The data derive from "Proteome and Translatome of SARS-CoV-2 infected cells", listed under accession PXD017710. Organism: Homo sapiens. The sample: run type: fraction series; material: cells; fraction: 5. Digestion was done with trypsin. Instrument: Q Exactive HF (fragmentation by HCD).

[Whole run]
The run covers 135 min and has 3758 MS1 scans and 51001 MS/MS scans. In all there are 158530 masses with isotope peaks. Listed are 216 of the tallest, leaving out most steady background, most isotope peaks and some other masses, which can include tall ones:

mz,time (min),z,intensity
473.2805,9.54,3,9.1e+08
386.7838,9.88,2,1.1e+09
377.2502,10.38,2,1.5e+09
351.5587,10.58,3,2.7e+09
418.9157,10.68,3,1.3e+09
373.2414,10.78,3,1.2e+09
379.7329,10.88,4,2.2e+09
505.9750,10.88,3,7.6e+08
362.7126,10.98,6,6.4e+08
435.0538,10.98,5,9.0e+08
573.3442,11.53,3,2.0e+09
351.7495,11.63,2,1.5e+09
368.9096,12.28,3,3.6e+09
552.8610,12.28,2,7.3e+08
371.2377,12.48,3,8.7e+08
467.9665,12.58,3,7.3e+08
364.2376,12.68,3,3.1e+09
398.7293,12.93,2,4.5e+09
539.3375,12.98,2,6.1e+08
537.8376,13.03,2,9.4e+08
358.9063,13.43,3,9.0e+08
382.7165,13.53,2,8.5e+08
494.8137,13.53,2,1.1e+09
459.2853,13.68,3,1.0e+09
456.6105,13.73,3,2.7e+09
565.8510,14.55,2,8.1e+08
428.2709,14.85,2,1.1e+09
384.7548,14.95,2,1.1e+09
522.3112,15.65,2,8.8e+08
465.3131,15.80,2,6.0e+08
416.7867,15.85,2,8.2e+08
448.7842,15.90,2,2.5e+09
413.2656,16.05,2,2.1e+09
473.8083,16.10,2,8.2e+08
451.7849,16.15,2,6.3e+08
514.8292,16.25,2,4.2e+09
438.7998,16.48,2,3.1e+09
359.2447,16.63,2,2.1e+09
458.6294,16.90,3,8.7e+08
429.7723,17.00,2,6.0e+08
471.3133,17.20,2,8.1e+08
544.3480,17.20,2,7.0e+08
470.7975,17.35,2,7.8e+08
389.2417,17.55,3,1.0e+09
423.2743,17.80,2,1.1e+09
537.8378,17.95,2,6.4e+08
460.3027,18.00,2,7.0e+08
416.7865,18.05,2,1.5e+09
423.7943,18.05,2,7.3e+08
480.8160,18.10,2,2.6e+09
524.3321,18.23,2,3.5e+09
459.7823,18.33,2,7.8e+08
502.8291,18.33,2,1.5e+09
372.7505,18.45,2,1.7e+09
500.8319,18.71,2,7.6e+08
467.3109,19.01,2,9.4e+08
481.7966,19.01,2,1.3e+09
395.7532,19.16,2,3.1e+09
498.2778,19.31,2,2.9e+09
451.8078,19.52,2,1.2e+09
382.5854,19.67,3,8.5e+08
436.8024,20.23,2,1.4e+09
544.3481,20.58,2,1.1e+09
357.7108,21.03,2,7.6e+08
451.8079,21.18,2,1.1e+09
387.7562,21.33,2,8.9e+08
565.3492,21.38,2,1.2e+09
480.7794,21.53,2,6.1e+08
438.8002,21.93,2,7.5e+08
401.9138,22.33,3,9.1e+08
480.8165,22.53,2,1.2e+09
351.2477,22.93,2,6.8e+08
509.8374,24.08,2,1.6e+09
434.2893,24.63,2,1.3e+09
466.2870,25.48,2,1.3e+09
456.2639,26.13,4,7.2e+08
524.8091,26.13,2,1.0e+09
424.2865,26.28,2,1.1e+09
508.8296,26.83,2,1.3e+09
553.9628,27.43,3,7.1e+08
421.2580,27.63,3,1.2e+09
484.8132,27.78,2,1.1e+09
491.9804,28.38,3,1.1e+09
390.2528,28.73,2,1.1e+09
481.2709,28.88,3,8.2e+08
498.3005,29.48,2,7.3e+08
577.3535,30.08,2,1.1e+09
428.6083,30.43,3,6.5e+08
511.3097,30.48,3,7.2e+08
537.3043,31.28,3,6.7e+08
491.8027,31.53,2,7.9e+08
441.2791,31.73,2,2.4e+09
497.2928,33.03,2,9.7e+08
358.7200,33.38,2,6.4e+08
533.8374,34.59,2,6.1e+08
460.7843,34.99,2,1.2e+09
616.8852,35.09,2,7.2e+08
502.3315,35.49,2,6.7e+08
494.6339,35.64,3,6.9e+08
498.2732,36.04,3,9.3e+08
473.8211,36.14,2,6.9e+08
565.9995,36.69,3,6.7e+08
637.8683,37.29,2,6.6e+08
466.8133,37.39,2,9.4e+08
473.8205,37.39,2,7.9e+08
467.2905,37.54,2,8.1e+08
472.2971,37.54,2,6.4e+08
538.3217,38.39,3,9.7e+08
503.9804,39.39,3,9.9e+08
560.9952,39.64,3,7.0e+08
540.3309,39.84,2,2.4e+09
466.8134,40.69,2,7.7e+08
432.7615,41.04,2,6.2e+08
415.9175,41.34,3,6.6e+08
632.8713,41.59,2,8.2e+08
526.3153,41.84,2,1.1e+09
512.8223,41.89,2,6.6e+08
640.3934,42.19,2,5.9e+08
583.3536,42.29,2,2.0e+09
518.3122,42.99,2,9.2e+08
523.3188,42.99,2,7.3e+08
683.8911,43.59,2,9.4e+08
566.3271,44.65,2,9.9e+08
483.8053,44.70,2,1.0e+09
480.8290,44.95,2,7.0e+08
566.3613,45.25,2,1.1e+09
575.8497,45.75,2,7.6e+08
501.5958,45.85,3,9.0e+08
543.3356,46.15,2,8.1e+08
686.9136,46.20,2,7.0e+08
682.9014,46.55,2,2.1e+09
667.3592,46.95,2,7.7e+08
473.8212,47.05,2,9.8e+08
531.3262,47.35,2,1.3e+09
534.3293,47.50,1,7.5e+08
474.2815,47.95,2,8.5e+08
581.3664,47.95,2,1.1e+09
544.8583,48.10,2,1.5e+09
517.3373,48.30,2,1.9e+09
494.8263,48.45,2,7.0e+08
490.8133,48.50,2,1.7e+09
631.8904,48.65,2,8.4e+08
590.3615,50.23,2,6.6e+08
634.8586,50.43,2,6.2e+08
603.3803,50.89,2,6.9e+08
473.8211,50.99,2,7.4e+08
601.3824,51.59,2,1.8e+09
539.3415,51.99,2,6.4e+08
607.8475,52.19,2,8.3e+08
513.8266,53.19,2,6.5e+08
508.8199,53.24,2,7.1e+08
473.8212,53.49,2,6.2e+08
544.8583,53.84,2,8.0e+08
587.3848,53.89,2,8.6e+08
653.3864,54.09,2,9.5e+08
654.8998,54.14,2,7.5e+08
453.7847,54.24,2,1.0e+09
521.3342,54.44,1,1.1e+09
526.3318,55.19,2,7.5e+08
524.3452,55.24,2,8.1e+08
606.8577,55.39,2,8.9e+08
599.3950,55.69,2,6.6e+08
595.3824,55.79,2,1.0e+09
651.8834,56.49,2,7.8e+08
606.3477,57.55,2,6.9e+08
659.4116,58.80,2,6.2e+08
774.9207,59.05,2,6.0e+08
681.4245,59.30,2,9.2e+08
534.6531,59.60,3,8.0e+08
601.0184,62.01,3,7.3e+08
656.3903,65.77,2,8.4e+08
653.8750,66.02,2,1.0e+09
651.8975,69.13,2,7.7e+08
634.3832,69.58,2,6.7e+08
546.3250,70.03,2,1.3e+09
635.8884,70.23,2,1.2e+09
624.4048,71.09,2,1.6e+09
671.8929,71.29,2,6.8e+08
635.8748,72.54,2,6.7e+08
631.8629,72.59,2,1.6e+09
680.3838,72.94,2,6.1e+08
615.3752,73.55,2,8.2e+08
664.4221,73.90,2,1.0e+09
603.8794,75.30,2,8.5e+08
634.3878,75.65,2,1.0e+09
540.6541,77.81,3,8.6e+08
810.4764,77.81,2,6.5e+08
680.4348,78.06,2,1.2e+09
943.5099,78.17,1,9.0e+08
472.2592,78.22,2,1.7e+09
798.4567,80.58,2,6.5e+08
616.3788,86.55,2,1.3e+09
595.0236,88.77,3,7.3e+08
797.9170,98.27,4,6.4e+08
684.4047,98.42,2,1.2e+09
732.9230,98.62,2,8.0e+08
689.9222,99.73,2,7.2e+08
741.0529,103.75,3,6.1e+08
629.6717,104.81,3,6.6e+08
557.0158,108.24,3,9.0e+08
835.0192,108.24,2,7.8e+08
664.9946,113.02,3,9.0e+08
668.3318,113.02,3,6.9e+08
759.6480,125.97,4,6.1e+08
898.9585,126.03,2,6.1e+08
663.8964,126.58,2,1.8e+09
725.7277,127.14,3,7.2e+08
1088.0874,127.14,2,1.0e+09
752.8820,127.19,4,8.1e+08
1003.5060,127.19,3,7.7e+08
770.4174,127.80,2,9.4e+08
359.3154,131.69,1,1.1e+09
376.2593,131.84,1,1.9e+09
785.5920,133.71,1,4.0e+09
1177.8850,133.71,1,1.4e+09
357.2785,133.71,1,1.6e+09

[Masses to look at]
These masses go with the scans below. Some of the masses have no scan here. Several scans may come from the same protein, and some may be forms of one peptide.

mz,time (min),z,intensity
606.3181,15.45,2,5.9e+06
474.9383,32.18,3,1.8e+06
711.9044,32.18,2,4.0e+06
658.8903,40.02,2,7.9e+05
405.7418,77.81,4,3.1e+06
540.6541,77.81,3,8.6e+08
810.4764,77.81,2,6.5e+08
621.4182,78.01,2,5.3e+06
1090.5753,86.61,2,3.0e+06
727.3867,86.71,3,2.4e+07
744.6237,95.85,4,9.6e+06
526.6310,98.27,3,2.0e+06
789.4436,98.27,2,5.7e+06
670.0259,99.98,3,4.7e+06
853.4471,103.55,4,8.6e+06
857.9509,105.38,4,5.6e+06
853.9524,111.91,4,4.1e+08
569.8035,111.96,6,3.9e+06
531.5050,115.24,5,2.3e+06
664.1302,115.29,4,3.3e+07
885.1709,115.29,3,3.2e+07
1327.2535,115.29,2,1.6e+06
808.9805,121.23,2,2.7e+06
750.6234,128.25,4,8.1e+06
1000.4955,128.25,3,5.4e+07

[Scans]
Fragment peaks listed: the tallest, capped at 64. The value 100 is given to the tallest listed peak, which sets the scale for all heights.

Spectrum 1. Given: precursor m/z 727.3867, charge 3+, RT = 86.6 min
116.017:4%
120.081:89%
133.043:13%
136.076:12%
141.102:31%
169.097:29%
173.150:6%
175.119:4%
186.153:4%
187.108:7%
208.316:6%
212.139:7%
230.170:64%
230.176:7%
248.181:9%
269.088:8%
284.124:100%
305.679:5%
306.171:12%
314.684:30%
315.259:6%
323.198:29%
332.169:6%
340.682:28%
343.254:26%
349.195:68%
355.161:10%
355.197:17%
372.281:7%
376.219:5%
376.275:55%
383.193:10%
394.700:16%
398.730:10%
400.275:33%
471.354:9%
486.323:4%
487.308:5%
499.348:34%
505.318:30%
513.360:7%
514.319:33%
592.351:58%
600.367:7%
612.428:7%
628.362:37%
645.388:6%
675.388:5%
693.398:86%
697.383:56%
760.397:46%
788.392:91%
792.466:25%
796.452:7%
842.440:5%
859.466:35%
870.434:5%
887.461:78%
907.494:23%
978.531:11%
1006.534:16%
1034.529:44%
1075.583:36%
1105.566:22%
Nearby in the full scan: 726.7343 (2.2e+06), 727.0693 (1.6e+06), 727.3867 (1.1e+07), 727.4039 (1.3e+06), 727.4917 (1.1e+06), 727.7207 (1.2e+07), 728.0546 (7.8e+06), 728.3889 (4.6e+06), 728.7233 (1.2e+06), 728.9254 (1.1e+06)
Proposed sequence: [TMT6plex]-LGNNC[Carbamidomethyl]VFAPADVTSEK[TMT6plex], very strong, 99%
Peak assignments:
120.081 imm(F)
133.043 imm(C(cam))
141.102 AP-CO internal
169.097 AP internal
230.170 whole tag
284.124 PAD internal
315.259 a1
343.254 b1
355.161 APAD internal
372.281 a2
376.275 y1
383.193 PADV internal
400.275 b2
486.323 a3
487.308 y2-H2O
505.318 y2
514.319 b3
592.351 y3
600.367 a4
628.362 b4
675.388 y4-H2O
693.398 y4
760.397 a5
788.392 b5
792.466 y5
859.466 a6
870.434 b6-NH3
887.461 b6
907.494 y6
978.531 y7
1006.534 a7
1034.529 b7
1075.583 y8
1105.566 b8

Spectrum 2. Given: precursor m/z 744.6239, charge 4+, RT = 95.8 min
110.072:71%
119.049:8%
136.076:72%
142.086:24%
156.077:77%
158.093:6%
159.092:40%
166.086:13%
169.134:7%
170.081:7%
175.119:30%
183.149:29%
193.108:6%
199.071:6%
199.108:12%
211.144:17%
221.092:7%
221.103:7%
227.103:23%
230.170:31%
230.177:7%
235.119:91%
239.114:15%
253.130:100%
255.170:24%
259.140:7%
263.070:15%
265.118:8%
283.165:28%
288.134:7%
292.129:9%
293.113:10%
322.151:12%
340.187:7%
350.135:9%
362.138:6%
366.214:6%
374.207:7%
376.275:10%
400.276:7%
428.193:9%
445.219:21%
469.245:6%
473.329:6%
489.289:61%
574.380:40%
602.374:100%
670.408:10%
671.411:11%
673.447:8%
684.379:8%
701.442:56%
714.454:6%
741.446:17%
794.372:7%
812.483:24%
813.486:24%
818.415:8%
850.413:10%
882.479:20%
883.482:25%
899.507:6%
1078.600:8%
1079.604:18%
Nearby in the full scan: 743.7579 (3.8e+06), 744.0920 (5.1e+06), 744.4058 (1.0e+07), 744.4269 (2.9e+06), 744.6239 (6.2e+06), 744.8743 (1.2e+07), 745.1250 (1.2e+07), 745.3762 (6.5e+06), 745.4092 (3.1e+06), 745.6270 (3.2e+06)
Proposed sequence: [TMT6plex]-TTGIVM[Oxidation]DSGDGVTHTVPIYEGYALPH, weak, 55%
Peak assignments:
110.072 imm(H)
136.076 imm(Y)
156.077 y1
230.170 whole tag
235.119 y2-H2O
253.130 y2
292.129 GYA internal
350.135 YEG internal
362.138 VM[Oxidation]D internal
366.214 y3
374.207 PIY internal
489.289 b3
574.380 a4
602.374 b4
673.447 a5
701.442 b5
850.413 b15-H2O^2
899.507 b7-CH4SO

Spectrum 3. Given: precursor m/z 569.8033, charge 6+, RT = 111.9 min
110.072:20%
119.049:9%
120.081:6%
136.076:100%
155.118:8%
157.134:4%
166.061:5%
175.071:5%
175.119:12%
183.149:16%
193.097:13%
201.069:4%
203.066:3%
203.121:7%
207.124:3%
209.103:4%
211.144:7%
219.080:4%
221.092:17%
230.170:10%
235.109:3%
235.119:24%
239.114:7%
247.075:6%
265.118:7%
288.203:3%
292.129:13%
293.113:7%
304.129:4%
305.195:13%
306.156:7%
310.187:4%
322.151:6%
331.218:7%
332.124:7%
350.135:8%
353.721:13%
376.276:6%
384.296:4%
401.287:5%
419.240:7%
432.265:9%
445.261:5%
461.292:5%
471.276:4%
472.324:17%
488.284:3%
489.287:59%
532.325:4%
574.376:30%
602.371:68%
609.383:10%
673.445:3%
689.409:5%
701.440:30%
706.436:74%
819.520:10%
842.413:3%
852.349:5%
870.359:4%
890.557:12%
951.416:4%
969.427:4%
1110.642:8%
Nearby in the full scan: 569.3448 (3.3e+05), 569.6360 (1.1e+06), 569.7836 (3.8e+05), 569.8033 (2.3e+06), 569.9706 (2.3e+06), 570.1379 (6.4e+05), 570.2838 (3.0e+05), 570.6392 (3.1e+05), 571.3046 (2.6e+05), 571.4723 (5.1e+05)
Proposed sequence: [TMT6plex]-TTGIVMDSGDGVTHTVPIYEGYALPHAILR at M+1, strong, 90%
Peak assignments:
110.072 imm(H)
136.076 imm(Y)
175.071 DS-CO internal
175.119 y1
183.149 PI-CO internal
193.097 GY-CO internal
203.066 DS internal
207.124 PH-CO internal
209.103 HA internal
211.144 PI internal
219.080 MD-CO internal
221.092 GY internal
230.170 whole tag
235.109 YA internal
235.119 PH internal
239.114 TH internal
247.075 MD internal
265.118 YE-CO internal
288.203 y2
292.129 GYA internal
293.113 YE internal
305.195 y5^2
306.156 PHA internal
331.218 b1
332.124 YEG-H2O internal
350.135 YEG internal
353.721 y6^2
401.287 y3
419.240 ALPH internal
432.265 b2
461.292 a3
471.276 b3-H2O
472.324 y4
489.287 b3
532.325 PHAIL internal
574.376 a4
602.371 b4
609.383 y5
673.445 a5
689.409 y6-NH3
701.440 b5
706.436 y6
819.520 y7
842.413 b15-H2O^2
890.557 y8
1110.642 y10

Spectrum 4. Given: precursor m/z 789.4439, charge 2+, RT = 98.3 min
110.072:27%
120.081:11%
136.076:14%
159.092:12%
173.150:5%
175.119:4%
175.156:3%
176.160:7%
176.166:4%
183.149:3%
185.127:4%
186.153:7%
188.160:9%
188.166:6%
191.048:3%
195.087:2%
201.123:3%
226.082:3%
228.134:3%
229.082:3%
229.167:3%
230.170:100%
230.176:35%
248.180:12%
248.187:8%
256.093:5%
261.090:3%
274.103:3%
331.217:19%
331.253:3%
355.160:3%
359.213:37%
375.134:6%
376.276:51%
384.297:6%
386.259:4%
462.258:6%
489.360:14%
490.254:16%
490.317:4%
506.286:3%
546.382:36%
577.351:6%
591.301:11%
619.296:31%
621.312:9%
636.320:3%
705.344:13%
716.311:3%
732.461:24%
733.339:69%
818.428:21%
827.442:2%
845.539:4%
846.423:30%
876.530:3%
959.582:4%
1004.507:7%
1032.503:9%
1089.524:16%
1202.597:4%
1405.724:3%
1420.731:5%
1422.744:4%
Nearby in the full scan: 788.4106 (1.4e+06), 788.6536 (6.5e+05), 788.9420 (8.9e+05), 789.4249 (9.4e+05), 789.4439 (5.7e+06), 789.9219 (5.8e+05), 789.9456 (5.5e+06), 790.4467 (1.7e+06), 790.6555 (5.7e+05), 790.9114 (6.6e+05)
Proposed sequence: [TMT6plex]-EMENLWGIK[TMT6plex], very strong, 99%
Peak assignments:
159.092 imm(W)
228.134 NL internal
230.170 whole tag
261.090 ME internal
331.217 a1
359.213 b1
375.134 MEN internal
376.276 y1
462.258 a2
489.360 y2
490.254 b2
546.382 y3
591.301 a3
619.296 b3
705.344 a4
716.311 b4-NH3
732.461 y4
733.339 b4
818.428 a5
845.539 y5
846.423 b5
959.582 y6
1004.507 a6
1032.503 b6
1089.524 b7

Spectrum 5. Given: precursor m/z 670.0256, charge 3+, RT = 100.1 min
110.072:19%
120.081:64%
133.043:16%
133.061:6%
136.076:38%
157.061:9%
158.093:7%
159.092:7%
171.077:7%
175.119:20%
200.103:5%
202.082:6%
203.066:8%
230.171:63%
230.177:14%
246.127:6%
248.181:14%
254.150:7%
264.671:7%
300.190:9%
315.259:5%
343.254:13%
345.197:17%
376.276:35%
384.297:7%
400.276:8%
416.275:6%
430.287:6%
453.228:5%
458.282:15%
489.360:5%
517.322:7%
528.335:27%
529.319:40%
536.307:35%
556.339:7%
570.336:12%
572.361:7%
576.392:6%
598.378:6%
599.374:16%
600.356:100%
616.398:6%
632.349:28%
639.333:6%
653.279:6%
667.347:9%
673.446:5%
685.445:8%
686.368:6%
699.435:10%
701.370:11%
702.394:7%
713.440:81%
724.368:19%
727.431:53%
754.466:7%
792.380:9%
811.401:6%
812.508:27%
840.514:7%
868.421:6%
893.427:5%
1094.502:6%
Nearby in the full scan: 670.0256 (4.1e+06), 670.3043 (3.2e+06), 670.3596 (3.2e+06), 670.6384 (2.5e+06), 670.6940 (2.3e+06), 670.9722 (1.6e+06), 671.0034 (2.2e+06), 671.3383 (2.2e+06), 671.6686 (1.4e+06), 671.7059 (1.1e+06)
Proposed sequence: [TMT6plex]-DIAALVVDNGSGMC[Carbamidomethyl]K[TMT6plex], very strong, 99%
Peak assignments:
133.043 imm(C(cam))
202.082 GSG internal
230.171 whole tag
345.197 b1
376.276 y1
430.287 a2
458.282 b2
529.319 b3
536.307 y2
572.361 a4
600.356 b4
667.347 y3
685.445 a5
713.440 b5
724.368 y4
811.401 y5
812.508 b6
868.421 y6

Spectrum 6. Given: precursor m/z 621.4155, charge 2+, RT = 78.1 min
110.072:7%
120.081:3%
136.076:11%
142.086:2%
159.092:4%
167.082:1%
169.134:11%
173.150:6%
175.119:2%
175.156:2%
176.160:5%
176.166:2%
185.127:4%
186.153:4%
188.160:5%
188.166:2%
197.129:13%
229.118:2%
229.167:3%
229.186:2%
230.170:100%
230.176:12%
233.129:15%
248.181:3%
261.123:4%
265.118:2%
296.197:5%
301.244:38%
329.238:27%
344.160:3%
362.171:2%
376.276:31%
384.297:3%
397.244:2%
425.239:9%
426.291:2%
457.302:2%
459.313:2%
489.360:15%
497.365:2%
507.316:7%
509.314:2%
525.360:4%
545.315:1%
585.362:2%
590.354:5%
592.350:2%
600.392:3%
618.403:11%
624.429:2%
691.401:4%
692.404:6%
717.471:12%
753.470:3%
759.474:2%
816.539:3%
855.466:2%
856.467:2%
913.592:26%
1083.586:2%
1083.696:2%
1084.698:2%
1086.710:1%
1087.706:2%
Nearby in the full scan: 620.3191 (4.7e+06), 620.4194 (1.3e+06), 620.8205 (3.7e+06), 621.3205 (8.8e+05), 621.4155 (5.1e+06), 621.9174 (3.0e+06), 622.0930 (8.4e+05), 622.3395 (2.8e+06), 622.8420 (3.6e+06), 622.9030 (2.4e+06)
Proposed sequence: [TMT6plex]-VPVVEIK[TMT6plex], very strong, 99%
Peak assignments:
230.170 whole tag
296.197 PVV internal
301.244 a1
329.238 b1
376.276 y1
425.239 PVVE internal
426.291 b2
457.302 y6^2
489.360 y2
497.365 a3
525.360 b3
600.392 y3-H2O
618.403 y3
624.429 b4
717.471 y4
753.470 b5
816.539 y5
913.592 y6

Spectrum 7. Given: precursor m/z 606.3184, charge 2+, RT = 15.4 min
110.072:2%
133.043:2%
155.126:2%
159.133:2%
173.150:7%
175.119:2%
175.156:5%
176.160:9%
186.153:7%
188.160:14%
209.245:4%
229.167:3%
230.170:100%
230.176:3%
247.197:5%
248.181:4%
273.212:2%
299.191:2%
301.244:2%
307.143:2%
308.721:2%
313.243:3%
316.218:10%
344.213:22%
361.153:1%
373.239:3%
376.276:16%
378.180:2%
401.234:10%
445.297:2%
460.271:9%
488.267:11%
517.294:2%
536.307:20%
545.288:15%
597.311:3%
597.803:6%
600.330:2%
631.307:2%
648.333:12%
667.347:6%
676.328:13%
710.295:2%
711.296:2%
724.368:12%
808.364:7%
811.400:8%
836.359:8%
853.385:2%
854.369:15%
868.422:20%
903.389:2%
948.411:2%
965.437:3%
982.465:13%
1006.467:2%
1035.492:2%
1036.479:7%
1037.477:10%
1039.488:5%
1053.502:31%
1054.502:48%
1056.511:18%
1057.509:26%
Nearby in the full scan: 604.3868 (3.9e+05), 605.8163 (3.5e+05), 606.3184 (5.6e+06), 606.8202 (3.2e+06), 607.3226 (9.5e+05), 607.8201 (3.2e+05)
Relative to scan 5, this peptide measures about 796.43 Da lighter. Shared peaks include scan 5's y1, y2, y3, y4, y5 and y6.
Proposed sequence: [TMT6plex]-NGSGMC[Carbamidomethyl]K[TMT6plex], very strong, 99%
Peak assignments:
133.043 imm(C(cam))
230.170 whole tag
316.218 a1
344.213 b1
373.239 a2
376.276 y1
401.234 b2
460.271 a3
488.267 b3
517.294 a4
536.307 y2
545.288 b4
597.311 parent-H2O^2
597.803 parent-NH3^2
648.333 a5
667.347 y3
676.328 b5
724.368 y4
808.364 a6
811.400 y5
836.359 b6
868.422 y6

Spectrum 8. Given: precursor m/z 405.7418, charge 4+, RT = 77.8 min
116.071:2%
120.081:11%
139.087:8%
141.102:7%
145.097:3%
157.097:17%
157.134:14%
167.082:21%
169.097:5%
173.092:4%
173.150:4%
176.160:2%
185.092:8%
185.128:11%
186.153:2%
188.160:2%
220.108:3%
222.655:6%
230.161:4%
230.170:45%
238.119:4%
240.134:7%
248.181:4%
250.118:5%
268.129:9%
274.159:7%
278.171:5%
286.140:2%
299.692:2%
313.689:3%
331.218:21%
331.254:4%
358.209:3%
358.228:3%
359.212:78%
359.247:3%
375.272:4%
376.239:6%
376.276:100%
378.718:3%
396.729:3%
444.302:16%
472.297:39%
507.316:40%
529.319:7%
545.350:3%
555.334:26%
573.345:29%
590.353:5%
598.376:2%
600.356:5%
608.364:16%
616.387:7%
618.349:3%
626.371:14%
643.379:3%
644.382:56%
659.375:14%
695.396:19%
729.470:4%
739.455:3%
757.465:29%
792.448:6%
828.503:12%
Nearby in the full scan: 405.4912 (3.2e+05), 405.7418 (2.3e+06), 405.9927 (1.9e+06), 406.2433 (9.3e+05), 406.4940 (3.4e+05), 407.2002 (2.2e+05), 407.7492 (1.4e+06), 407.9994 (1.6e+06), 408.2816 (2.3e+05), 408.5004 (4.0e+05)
Proposed sequence: [TMT6plex]-EITALAPSTMK[TMT6plex], very strong, 99%
Peak assignments:
141.102 AP-CO internal
145.097 TA-CO internal
157.097 PS-CO internal
157.134 AL-CO internal
167.082 PS-H2O internal
169.097 AP internal
173.092 TA internal
185.092 PS internal
185.128 AL internal
230.170 whole tag
268.129 PST-H2O internal
286.140 PST internal
331.218 a1
359.212 b1
359.247 y1-NH3
376.276 y1
396.729 y5^2
444.302 a2
472.297 b2
507.316 y2
545.350 a3
555.334 b3-H2O
573.345 b3
590.353 y3-H2O
608.364 y3
616.387 a4
626.371 b4-H2O
644.382 b4
695.396 y4
729.470 a5
739.455 b5-H2O
757.465 b5
792.448 y5
828.503 b6

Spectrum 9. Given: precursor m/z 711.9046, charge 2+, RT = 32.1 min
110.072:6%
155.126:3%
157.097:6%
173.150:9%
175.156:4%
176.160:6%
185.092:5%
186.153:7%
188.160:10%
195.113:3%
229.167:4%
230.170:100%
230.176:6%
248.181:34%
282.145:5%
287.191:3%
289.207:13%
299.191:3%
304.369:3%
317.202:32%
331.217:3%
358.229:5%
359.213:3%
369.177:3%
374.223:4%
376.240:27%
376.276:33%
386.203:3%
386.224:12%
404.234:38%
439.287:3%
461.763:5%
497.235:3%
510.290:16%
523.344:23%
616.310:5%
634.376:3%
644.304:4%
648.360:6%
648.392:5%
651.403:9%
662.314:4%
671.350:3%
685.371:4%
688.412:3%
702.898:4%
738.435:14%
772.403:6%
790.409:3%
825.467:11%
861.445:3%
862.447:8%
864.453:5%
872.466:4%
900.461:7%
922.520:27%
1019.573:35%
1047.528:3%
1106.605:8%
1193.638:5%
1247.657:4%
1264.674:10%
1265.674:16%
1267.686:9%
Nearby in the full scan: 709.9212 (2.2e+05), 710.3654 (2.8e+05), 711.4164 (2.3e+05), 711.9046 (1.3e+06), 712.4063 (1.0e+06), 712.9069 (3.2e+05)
Proposed sequence: [TMT6plex]-SSPPSSQFK[TMT6plex], very strong, 99%
Peak assignments:
157.097 SP-CO internal
185.092 SP internal
195.113 PP internal
230.170 whole tag
282.145 SPP internal
289.207 a1
317.202 b1
369.177 SPPS internal
376.240 a2
376.276 y1
386.224 b2-H2O
404.234 b2
461.763 y6^2
497.235 PPSSQ internal
510.290 y7^2
523.344 y2
634.376 y3-NH3
644.304 PPSSQF internal
651.403 y3
685.371 b5
702.898 parent-H2O^2
738.435 y4
772.403 b6
825.467 y5
872.466 a7
900.461 b7
922.520 y6
1019.573 y7
1047.528 b8
1106.605 y8

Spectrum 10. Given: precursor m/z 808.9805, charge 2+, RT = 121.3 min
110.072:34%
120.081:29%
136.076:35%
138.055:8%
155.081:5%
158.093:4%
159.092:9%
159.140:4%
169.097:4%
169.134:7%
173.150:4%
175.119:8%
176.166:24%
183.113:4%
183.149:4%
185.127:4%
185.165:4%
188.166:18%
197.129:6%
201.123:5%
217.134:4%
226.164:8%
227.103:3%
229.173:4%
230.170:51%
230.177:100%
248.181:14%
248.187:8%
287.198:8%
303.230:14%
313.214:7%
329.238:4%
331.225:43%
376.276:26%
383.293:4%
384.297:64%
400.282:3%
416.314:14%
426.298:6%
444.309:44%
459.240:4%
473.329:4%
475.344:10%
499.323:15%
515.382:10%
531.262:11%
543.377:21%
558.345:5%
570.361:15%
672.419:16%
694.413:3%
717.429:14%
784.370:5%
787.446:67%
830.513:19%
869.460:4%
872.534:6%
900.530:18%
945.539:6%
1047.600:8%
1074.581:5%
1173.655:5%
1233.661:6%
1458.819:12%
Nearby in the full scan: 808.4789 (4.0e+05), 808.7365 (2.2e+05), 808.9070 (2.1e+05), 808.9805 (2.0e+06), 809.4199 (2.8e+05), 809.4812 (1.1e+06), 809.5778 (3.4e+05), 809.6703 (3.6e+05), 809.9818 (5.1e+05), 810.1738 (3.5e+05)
Proposed sequence: unassigned

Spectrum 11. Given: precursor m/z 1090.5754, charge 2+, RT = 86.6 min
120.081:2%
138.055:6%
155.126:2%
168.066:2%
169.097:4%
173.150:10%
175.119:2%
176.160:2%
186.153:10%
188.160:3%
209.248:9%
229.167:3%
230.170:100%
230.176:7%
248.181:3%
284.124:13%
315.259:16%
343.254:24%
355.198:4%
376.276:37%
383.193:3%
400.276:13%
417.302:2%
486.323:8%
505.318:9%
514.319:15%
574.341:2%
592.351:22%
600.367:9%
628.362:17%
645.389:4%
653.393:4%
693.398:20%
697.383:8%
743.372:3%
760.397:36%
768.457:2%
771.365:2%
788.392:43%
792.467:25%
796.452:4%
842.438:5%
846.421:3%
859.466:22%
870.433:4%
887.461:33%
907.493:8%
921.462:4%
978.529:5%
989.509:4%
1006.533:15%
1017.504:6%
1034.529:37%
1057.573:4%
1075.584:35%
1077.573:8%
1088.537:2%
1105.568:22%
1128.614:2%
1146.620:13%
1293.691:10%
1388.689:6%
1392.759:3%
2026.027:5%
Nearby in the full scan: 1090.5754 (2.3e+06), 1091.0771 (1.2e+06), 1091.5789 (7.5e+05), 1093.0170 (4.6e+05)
The same neutral mass as scan 1, in a different charge state and at about the same time. The peaks in common include scan 1's y1, y2, y3, y4, y5, y6, y7 and y8.
Proposed sequence: [TMT6plex]-LGNNC[Carbamidomethyl]VFAPADVTSEK[TMT6plex], very strong, 99%
Peak assignments:
120.081 imm(F)
169.097 AP internal
230.170 whole tag
284.124 PAD internal
315.259 a1
343.254 b1
376.276 y1
383.193 PADV internal
400.276 b2
486.323 a3
505.318 y2
514.319 b3
574.341 y3-H2O
592.351 y3
600.367 a4
628.362 b4
693.398 y4
760.397 a5
771.365 b5-NH3
788.392 b5
792.467 y5
859.466 a6
870.433 b6-NH3
887.461 b6
907.493 y6
978.529 y7
1006.533 a7
1017.504 b7-NH3
1034.529 b7
1057.573 y8-H2O
1075.584 y8
1077.573 a8
1088.537 b8-NH3
1105.568 b8
1128.614 y9-H2O
1146.620 y9
1293.691 y10
1388.689 b11
1392.759 y11

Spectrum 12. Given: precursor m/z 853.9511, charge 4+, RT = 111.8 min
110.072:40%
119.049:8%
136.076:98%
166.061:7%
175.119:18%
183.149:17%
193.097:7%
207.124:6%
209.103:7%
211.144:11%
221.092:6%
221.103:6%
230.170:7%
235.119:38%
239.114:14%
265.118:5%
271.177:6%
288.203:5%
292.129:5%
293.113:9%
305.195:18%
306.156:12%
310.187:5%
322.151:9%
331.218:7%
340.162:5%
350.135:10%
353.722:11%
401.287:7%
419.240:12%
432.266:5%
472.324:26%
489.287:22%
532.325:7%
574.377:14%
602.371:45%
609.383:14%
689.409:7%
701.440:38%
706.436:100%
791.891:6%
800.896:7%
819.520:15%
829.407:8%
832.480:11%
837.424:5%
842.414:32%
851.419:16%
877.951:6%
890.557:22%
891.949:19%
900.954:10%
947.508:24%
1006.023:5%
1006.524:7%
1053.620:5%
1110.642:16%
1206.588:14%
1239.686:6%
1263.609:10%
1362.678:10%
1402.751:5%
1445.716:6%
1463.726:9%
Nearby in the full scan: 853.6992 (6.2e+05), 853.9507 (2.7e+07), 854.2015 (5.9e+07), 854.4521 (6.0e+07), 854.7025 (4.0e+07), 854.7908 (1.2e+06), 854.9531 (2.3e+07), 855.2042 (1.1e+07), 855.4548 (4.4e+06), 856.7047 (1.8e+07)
Proposed sequence: [TMT6plex]-TTGIVMDSGDGVTHTVPIYEGYALPHAILR, very strong, 99%
Peak assignments:
110.072 imm(H)
136.076 imm(Y)
175.119 y1
183.149 PI-CO internal
193.097 GY-CO internal
207.124 PH-CO internal
209.103 HA internal
211.144 PI internal
221.092 GY internal
221.103 TH-H2O internal
230.170 whole tag
235.119 PH internal
239.114 TH internal
265.118 YE-CO internal
271.177 y2-NH3
288.203 y2
292.129 GYA internal
293.113 YE internal
305.195 y5^2
306.156 PHA internal
322.151 THT-H2O internal
331.218 b1
340.162 THT internal
350.135 YEG internal
353.722 y6^2
401.287 y3
419.240 ALPH internal
432.266 b2
472.324 y4
489.287 b3
532.325 PHAIL internal
574.377 a4
602.371 b4
609.383 y5
689.409 y6-NH3
701.440 b5
706.436 y6
791.891 b14-H2O^2
800.896 b14^2
819.520 y7
832.480 b6
842.414 b15-H2O^2
851.419 b15^2
890.557 y8
891.949 b16-H2O^2
900.954 b16^2
947.508 b7
1006.023 b18^2
1006.524 b18^2 iso1
1053.620 y9
1110.642 y10
1206.588 b10
1239.686 y11
1263.609 b11
1362.678 b12
1402.751 y12
1445.716 b13-H2O
1463.726 b13

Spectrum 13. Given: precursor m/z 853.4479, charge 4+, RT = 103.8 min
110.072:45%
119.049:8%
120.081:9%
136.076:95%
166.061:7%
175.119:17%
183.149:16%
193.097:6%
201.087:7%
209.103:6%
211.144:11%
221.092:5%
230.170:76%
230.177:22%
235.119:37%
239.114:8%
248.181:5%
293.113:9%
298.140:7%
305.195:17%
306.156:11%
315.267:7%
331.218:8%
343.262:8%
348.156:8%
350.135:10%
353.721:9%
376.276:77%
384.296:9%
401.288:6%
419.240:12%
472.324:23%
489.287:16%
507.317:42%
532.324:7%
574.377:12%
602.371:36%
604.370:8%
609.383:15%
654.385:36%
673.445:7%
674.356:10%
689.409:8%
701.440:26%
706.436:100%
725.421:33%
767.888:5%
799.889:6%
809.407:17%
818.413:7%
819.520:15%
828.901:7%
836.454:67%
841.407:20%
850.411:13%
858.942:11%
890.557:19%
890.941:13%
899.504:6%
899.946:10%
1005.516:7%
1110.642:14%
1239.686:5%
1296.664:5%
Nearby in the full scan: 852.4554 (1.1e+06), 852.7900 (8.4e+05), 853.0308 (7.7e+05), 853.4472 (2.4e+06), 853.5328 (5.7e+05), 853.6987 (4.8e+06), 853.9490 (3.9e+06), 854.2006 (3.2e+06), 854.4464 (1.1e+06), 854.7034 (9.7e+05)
Proposed sequence: [TMT6plex]-TTGIVM[Oxidation]DS[Dehydrated]GDGVTHTVPIYEGYALPHAILR, very weak, 30%; [TMT6plex]-TTGIVM[Oxidation]D[Dehydrated]SGDGVTHTVPIYEGYALPHAILR, very weak, 25%; [TMT6plex]-TTGIVM[Oxidation]DSGD[Dehydrated]GVTHTVPIYEGYALPHAILR, very weak, 25%
Peak assignments under the best match:
110.072 imm(H)
136.076 imm(Y)
175.119 y1
183.149 PI-CO internal
193.097 GY-CO internal
209.103 HA internal
211.144 PI internal
221.092 GY internal
230.170 whole tag
235.119 PH internal
239.114 TH internal
293.113 YE internal
305.195 y5^2
306.156 PHA internal
331.218 b1
350.135 YEG internal
353.721 y6^2
401.288 y3
419.240 ALPH internal
472.324 y4
489.287 b3
532.324 PHAIL internal
574.377 a4
602.371 b4
609.383 y5
673.445 a5
689.409 y6-NH3
701.440 b5
706.436 y6
799.889 b14^2
819.520 y7
841.407 b15-H2O^2
850.411 b15^2
890.557 y8
890.941 b16-H2O^2
899.504 b7-CH4SO
899.946 b16^2
1110.642 y10
1239.686 y11
1296.664 b12-CH4SO

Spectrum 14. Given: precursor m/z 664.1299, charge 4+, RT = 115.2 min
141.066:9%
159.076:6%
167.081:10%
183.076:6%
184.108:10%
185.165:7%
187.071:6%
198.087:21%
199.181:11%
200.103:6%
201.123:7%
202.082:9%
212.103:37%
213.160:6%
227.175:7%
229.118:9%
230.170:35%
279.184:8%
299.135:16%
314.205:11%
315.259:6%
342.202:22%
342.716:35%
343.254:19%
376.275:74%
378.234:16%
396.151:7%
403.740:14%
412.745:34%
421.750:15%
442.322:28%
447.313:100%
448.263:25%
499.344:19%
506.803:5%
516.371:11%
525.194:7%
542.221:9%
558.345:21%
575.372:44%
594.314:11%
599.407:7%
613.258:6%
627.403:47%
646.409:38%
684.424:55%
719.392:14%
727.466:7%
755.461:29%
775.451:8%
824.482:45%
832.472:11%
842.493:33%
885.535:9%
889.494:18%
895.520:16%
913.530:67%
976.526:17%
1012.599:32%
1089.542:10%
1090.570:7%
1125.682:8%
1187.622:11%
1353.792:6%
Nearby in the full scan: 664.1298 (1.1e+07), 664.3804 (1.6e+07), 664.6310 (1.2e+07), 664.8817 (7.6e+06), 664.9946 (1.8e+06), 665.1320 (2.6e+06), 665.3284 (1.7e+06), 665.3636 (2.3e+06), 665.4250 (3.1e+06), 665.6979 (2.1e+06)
Proposed sequence: [TMT6plex]-LVGQGASAVLLDLPNSGGEAQAK[TMT6plex], very strong, 99%
Peak assignments:
141.066 AS-H2O internal
159.076 AS internal
184.108 PN-CO internal
185.165 VL-CO internal
187.071 GE internal
199.181 LL-CO internal
200.103 AQ internal
201.123 LD-CO internal
202.082 NS internal
212.103 PN internal
213.160 VL internal
227.175 LL internal
229.118 LD internal
230.170 whole tag
299.135 PNS internal
315.259 a1
342.202 LLD internal
343.254 b1
376.275 y1
442.322 b2
447.313 y2
499.344 b3
542.221 PNSGGE internal
558.345 y3-NH3
575.372 y3
594.314 y10^2
599.407 a4
627.403 b4
646.409 y4
684.424 b5
727.466 a6
755.461 b6
775.451 y5
824.482 b7-H2O
832.472 y6
842.493 b7
885.535 a8
889.494 y7
895.520 b8-H2O
913.530 b8
976.526 y8
1012.599 b9
1090.570 y9
1125.682 b10
1187.622 y10
1353.792 b12

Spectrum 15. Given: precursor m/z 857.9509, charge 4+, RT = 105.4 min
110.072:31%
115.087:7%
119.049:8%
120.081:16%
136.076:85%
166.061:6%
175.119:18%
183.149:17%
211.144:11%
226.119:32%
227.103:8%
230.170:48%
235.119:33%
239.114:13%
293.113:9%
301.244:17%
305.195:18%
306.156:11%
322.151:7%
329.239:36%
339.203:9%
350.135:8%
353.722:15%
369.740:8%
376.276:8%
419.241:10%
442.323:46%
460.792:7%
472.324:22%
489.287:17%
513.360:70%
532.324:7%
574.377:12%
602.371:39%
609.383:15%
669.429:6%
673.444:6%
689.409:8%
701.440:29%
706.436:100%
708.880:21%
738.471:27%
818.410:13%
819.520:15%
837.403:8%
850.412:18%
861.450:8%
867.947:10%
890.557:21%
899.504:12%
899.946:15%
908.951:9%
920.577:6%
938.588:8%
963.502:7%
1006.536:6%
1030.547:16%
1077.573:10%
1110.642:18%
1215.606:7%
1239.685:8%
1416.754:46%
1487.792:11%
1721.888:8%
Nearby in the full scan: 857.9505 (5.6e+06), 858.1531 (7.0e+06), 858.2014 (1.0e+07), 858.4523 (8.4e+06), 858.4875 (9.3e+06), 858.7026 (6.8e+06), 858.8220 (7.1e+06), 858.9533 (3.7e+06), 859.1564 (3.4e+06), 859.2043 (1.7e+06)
Relative to scan 12, the neutral mass is about 16.00 Da heavier. The peaks in common include that scan's y5, y5^2, y6, y6^2, y7, y8, y10 and y11. Moved by the same mass, divided by the ion's charge: that scan's b7 to 963.502, b16^2 to 908.951.
Proposed sequence: [TMT6plex]-TTGIVM[Oxidation]DSGDGVTHTVPIYEGYALPHAILR, strong, 90%
Peak assignments:
110.072 imm(H)
136.076 imm(Y)
175.119 y1
183.149 PI-CO internal
211.144 PI internal
230.170 whole tag
235.119 PH internal
239.114 TH internal
293.113 YE internal
305.195 y5^2
306.156 PHA internal
350.135 YEG internal
353.722 y6^2
419.241 ALPH internal
472.324 y4
489.287 b3
532.324 PHAIL internal
574.377 a4
602.371 b4
609.383 y5
673.444 a5
689.409 y6-NH3
701.440 b5
706.436 y6
819.520 y7
850.412 b15-H2O^2
890.557 y8
899.504 b7-CH4SO
899.946 b16-H2O^2
908.951 b16^2
963.502 b7
1110.642 y10
1215.606 b11-CH4SO
1239.685 y11

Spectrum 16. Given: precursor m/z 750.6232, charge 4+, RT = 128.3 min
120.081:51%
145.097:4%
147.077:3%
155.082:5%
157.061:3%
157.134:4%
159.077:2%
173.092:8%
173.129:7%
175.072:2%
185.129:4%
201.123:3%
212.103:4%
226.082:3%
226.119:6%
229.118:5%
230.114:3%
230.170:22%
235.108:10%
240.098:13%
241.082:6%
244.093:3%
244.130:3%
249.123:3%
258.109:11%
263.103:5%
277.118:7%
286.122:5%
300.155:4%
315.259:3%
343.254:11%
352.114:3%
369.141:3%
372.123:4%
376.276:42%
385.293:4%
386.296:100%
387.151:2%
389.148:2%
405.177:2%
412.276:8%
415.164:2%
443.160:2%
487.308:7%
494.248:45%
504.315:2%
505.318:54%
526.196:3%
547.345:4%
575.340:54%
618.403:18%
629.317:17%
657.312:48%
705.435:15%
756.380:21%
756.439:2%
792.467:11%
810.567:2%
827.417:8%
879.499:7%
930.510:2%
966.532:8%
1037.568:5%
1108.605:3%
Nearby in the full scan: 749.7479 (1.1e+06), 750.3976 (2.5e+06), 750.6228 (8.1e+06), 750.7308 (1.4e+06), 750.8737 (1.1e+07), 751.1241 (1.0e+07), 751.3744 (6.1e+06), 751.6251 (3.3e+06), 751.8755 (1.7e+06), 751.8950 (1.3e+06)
Proposed sequence: [TMT6plex]-LC[Trioxidation]YVALDFEQEMATAASSSSLEK[TMT6plex], strong, 90%
Peak assignments:
120.081 imm(F)
145.097 AT-CO internal
147.077 SS-CO internal
155.082 AT-H2O internal
157.061 SS-H2O internal
157.134 AL-CO internal
159.077 AS internal
173.092 AT internal
173.129 SL-CO internal
175.072 SS internal
185.129 AL internal
201.123 SL internal
212.103 AAS-H2O internal
226.119 ATA-H2O internal
229.118 LD internal
230.114 AAS internal
230.170 whole tag
235.108 DF-CO internal
240.098 EQ-H2O internal
244.130 ATA internal
249.123 FE-CO internal
258.109 EQ internal
263.103 DF internal
277.118 FE internal
300.155 ALD internal
315.259 a1
343.254 b1
369.141 EQE-H2O internal
376.276 y1
387.151 EQE internal
389.148 QEM internal
405.177 FEQ internal
487.308 y2-H2O
494.248 b2
505.318 y2
618.403 y3
629.317 a3
657.312 b3
705.435 y4
756.380 b4
792.467 y5
827.417 b5
879.499 y6
966.532 y7
1037.568 y8
1108.605 y9

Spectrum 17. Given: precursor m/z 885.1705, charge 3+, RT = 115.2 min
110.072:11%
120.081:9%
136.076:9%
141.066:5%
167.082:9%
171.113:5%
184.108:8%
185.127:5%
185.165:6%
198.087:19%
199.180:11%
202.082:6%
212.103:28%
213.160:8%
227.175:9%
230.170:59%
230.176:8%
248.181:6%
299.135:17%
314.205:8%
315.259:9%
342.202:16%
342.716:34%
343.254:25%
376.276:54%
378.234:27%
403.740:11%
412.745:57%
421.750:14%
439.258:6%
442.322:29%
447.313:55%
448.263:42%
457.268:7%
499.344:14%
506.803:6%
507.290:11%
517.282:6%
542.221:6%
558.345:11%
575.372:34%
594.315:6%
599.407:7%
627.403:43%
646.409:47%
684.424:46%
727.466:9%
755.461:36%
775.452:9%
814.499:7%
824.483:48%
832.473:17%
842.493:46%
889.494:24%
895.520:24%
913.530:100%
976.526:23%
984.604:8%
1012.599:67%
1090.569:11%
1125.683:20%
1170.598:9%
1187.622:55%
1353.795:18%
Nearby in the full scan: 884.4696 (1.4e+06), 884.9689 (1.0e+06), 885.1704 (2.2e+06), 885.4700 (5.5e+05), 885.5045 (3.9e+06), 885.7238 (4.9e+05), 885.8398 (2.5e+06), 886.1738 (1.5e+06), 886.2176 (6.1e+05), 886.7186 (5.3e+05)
The same neutral mass as scan 14, in a different charge state and at about the same time. Shared peaks include that scan's y4, y5, y6, y7, y8, y9, y10 and y10^2.
Proposed sequence: [TMT6plex]-LVGQGASAVLLDLPNSGGEAQAK[TMT6plex], very strong, 99%
Peak assignments:
171.113 AV internal
184.108 PN-CO internal
185.165 VL-CO internal
199.180 LL-CO internal
202.082 NS internal
212.103 PN internal
213.160 VL internal
227.175 LL internal
230.170 whole tag
299.135 PNS internal
315.259 a1
342.202 LLD internal
343.254 b1
376.276 y1
439.258 LDLP internal
442.322 b2
447.313 y2
499.344 b3
542.221 PNSGGE internal
558.345 y3-NH3
575.372 y3
594.315 y10^2
599.407 a4
627.403 b4
646.409 y4
684.424 b5
727.466 a6
755.461 b6
775.452 y5
814.499 a7
824.483 b7-H2O
832.473 y6
842.493 b7
889.494 y7
895.520 b8-H2O
913.530 b8
976.526 y8
984.604 a9
1012.599 b9
1090.569 y9
1125.683 b10
1170.598 y10-NH3
1187.622 y10
1353.795 b12

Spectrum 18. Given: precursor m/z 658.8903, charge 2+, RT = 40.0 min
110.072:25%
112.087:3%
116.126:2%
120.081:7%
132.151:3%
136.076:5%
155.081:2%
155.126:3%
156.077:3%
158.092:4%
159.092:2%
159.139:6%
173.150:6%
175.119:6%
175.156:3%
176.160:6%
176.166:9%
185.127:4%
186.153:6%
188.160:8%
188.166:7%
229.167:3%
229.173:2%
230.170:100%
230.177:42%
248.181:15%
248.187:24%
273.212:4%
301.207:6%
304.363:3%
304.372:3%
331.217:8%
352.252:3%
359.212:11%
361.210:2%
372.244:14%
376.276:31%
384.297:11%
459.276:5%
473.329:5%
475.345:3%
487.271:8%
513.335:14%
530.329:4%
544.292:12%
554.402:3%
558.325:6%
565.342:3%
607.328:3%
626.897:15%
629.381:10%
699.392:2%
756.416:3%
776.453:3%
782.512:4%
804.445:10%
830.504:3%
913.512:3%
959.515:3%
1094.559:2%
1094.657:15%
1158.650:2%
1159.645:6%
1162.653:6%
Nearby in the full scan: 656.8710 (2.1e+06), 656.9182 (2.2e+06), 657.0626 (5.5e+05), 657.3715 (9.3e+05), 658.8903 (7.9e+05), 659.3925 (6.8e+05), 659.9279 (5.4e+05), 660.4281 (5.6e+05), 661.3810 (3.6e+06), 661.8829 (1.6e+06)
Proposed sequence: [TMT6plex]-EQGLFHK[TMT6plex], strong, 90%
Peak assignments:
110.072 imm(H)
120.081 imm(F)
230.170 whole tag
331.217 a1
359.212 b1
376.276 y1
459.276 a2
487.271 b2
513.335 y2
544.292 b3
776.453 a5
804.445 b5
830.504 y5

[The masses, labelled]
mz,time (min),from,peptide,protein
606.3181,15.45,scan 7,[TMT6plex]-NGSGMC[Carbamidomethyl]K[TMT6plex],ACTB (or a close relative)
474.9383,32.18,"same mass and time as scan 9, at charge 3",[TMT6plex]-SSPPSSQFK[TMT6plex],ATE1
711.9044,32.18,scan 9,[TMT6plex]-SSPPSSQFK[TMT6plex],ATE1
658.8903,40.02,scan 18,[TMT6plex]-EQGLFHK[TMT6plex],VPS13C
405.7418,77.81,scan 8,[TMT6plex]-EITALAPSTMK[TMT6plex],ACTB (or a close relative)
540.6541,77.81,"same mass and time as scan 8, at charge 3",[TMT6plex]-EITALAPSTMK[TMT6plex],ACTB (or a close relative)
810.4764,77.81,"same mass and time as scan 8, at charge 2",[TMT6plex]-EITALAPSTMK[TMT6plex],ACTB (or a close relative)
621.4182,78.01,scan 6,[TMT6plex]-VPVVEIK[TMT6plex],VPS13C
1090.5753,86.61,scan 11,[TMT6plex]-LGNNC[Carbamidomethyl]VFAPADVTSEK[TMT6plex],HSD17B10
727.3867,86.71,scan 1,[TMT6plex]-LGNNC[Carbamidomethyl]VFAPADVTSEK[TMT6plex],HSD17B10
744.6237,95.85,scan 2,[TMT6plex]-TTGIVM[Oxidation]DSGDGVTHTVPIYEGYALPH (uncertain),"ACTB (or a close relative), if the peptide is right"
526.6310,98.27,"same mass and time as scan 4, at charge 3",[TMT6plex]-EMENLWGIK[TMT6plex],VPS13C
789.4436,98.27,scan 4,[TMT6plex]-EMENLWGIK[TMT6plex],VPS13C
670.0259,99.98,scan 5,[TMT6plex]-DIAALVVDNGSGMC[Carbamidomethyl]K[TMT6plex],ACTB
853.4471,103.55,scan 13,[TMT6plex]-TTGIVM[Oxidation]DS[Dehydrated]GDGVTHTVPIYEGYALPHAILR (site uncertain),ACTB (or a close relative)
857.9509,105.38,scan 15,[TMT6plex]-TTGIVM[Oxidation]DSGDGVTHTVPIYEGYALPHAILR,ACTB (or a close relative)
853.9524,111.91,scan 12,[TMT6plex]-TTGIVMDSGDGVTHTVPIYEGYALPHAILR,ACTB (or a close relative)
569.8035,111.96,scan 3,[TMT6plex]-TTGIVMDSGDGVTHTVPIYEGYALPHAILR at M+1,ACTB (or a close relative)
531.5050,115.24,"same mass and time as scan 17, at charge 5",[TMT6plex]-LVGQGASAVLLDLPNSGGEAQAK[TMT6plex],HSD17B10
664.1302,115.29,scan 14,[TMT6plex]-LVGQGASAVLLDLPNSGGEAQAK[TMT6plex],HSD17B10
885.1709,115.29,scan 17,[TMT6plex]-LVGQGASAVLLDLPNSGGEAQAK[TMT6plex],HSD17B10
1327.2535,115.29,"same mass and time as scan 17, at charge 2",[TMT6plex]-LVGQGASAVLLDLPNSGGEAQAK[TMT6plex],HSD17B10
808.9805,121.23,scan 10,not assigned,-
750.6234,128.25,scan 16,[TMT6plex]-LC[Trioxidation]YVALDFEQEMATAASSSSLEK[TMT6plex],ACTB (or a close relative)
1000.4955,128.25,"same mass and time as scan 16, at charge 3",[TMT6plex]-LC[Trioxidation]YVALDFEQEMATAASSSSLEK[TMT6plex],ACTB (or a close relative)

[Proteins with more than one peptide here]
- Scans 1, 11, 14 and 17: 2 peptides of 3-hydroxyacyl-CoA dehydrogenase type-2 (HSD17B10, Q99714). These scans cover residues 30-52 and 54-69 of its 261 residues.
- Scans 3, 5, 7, 8, 12, 13, 15 and 16: 5 peptides of Actin, cytoplasmic 1 (ACTB, P60709). These scans cover residues 4-18, 148-177, 216-238 and 316-326 of its 375 residues. 4 of the peptides could also come from a close relative. Scan 2 may belong here too.
- Scans 4, 6 and 18: 3 peptides of Intermembrane lipid transfer protein VPS13C (VPS13C, Q709C8). These scans cover residues 1339-1345, 2234-2242 and 3693-3699 of its 3753 residues.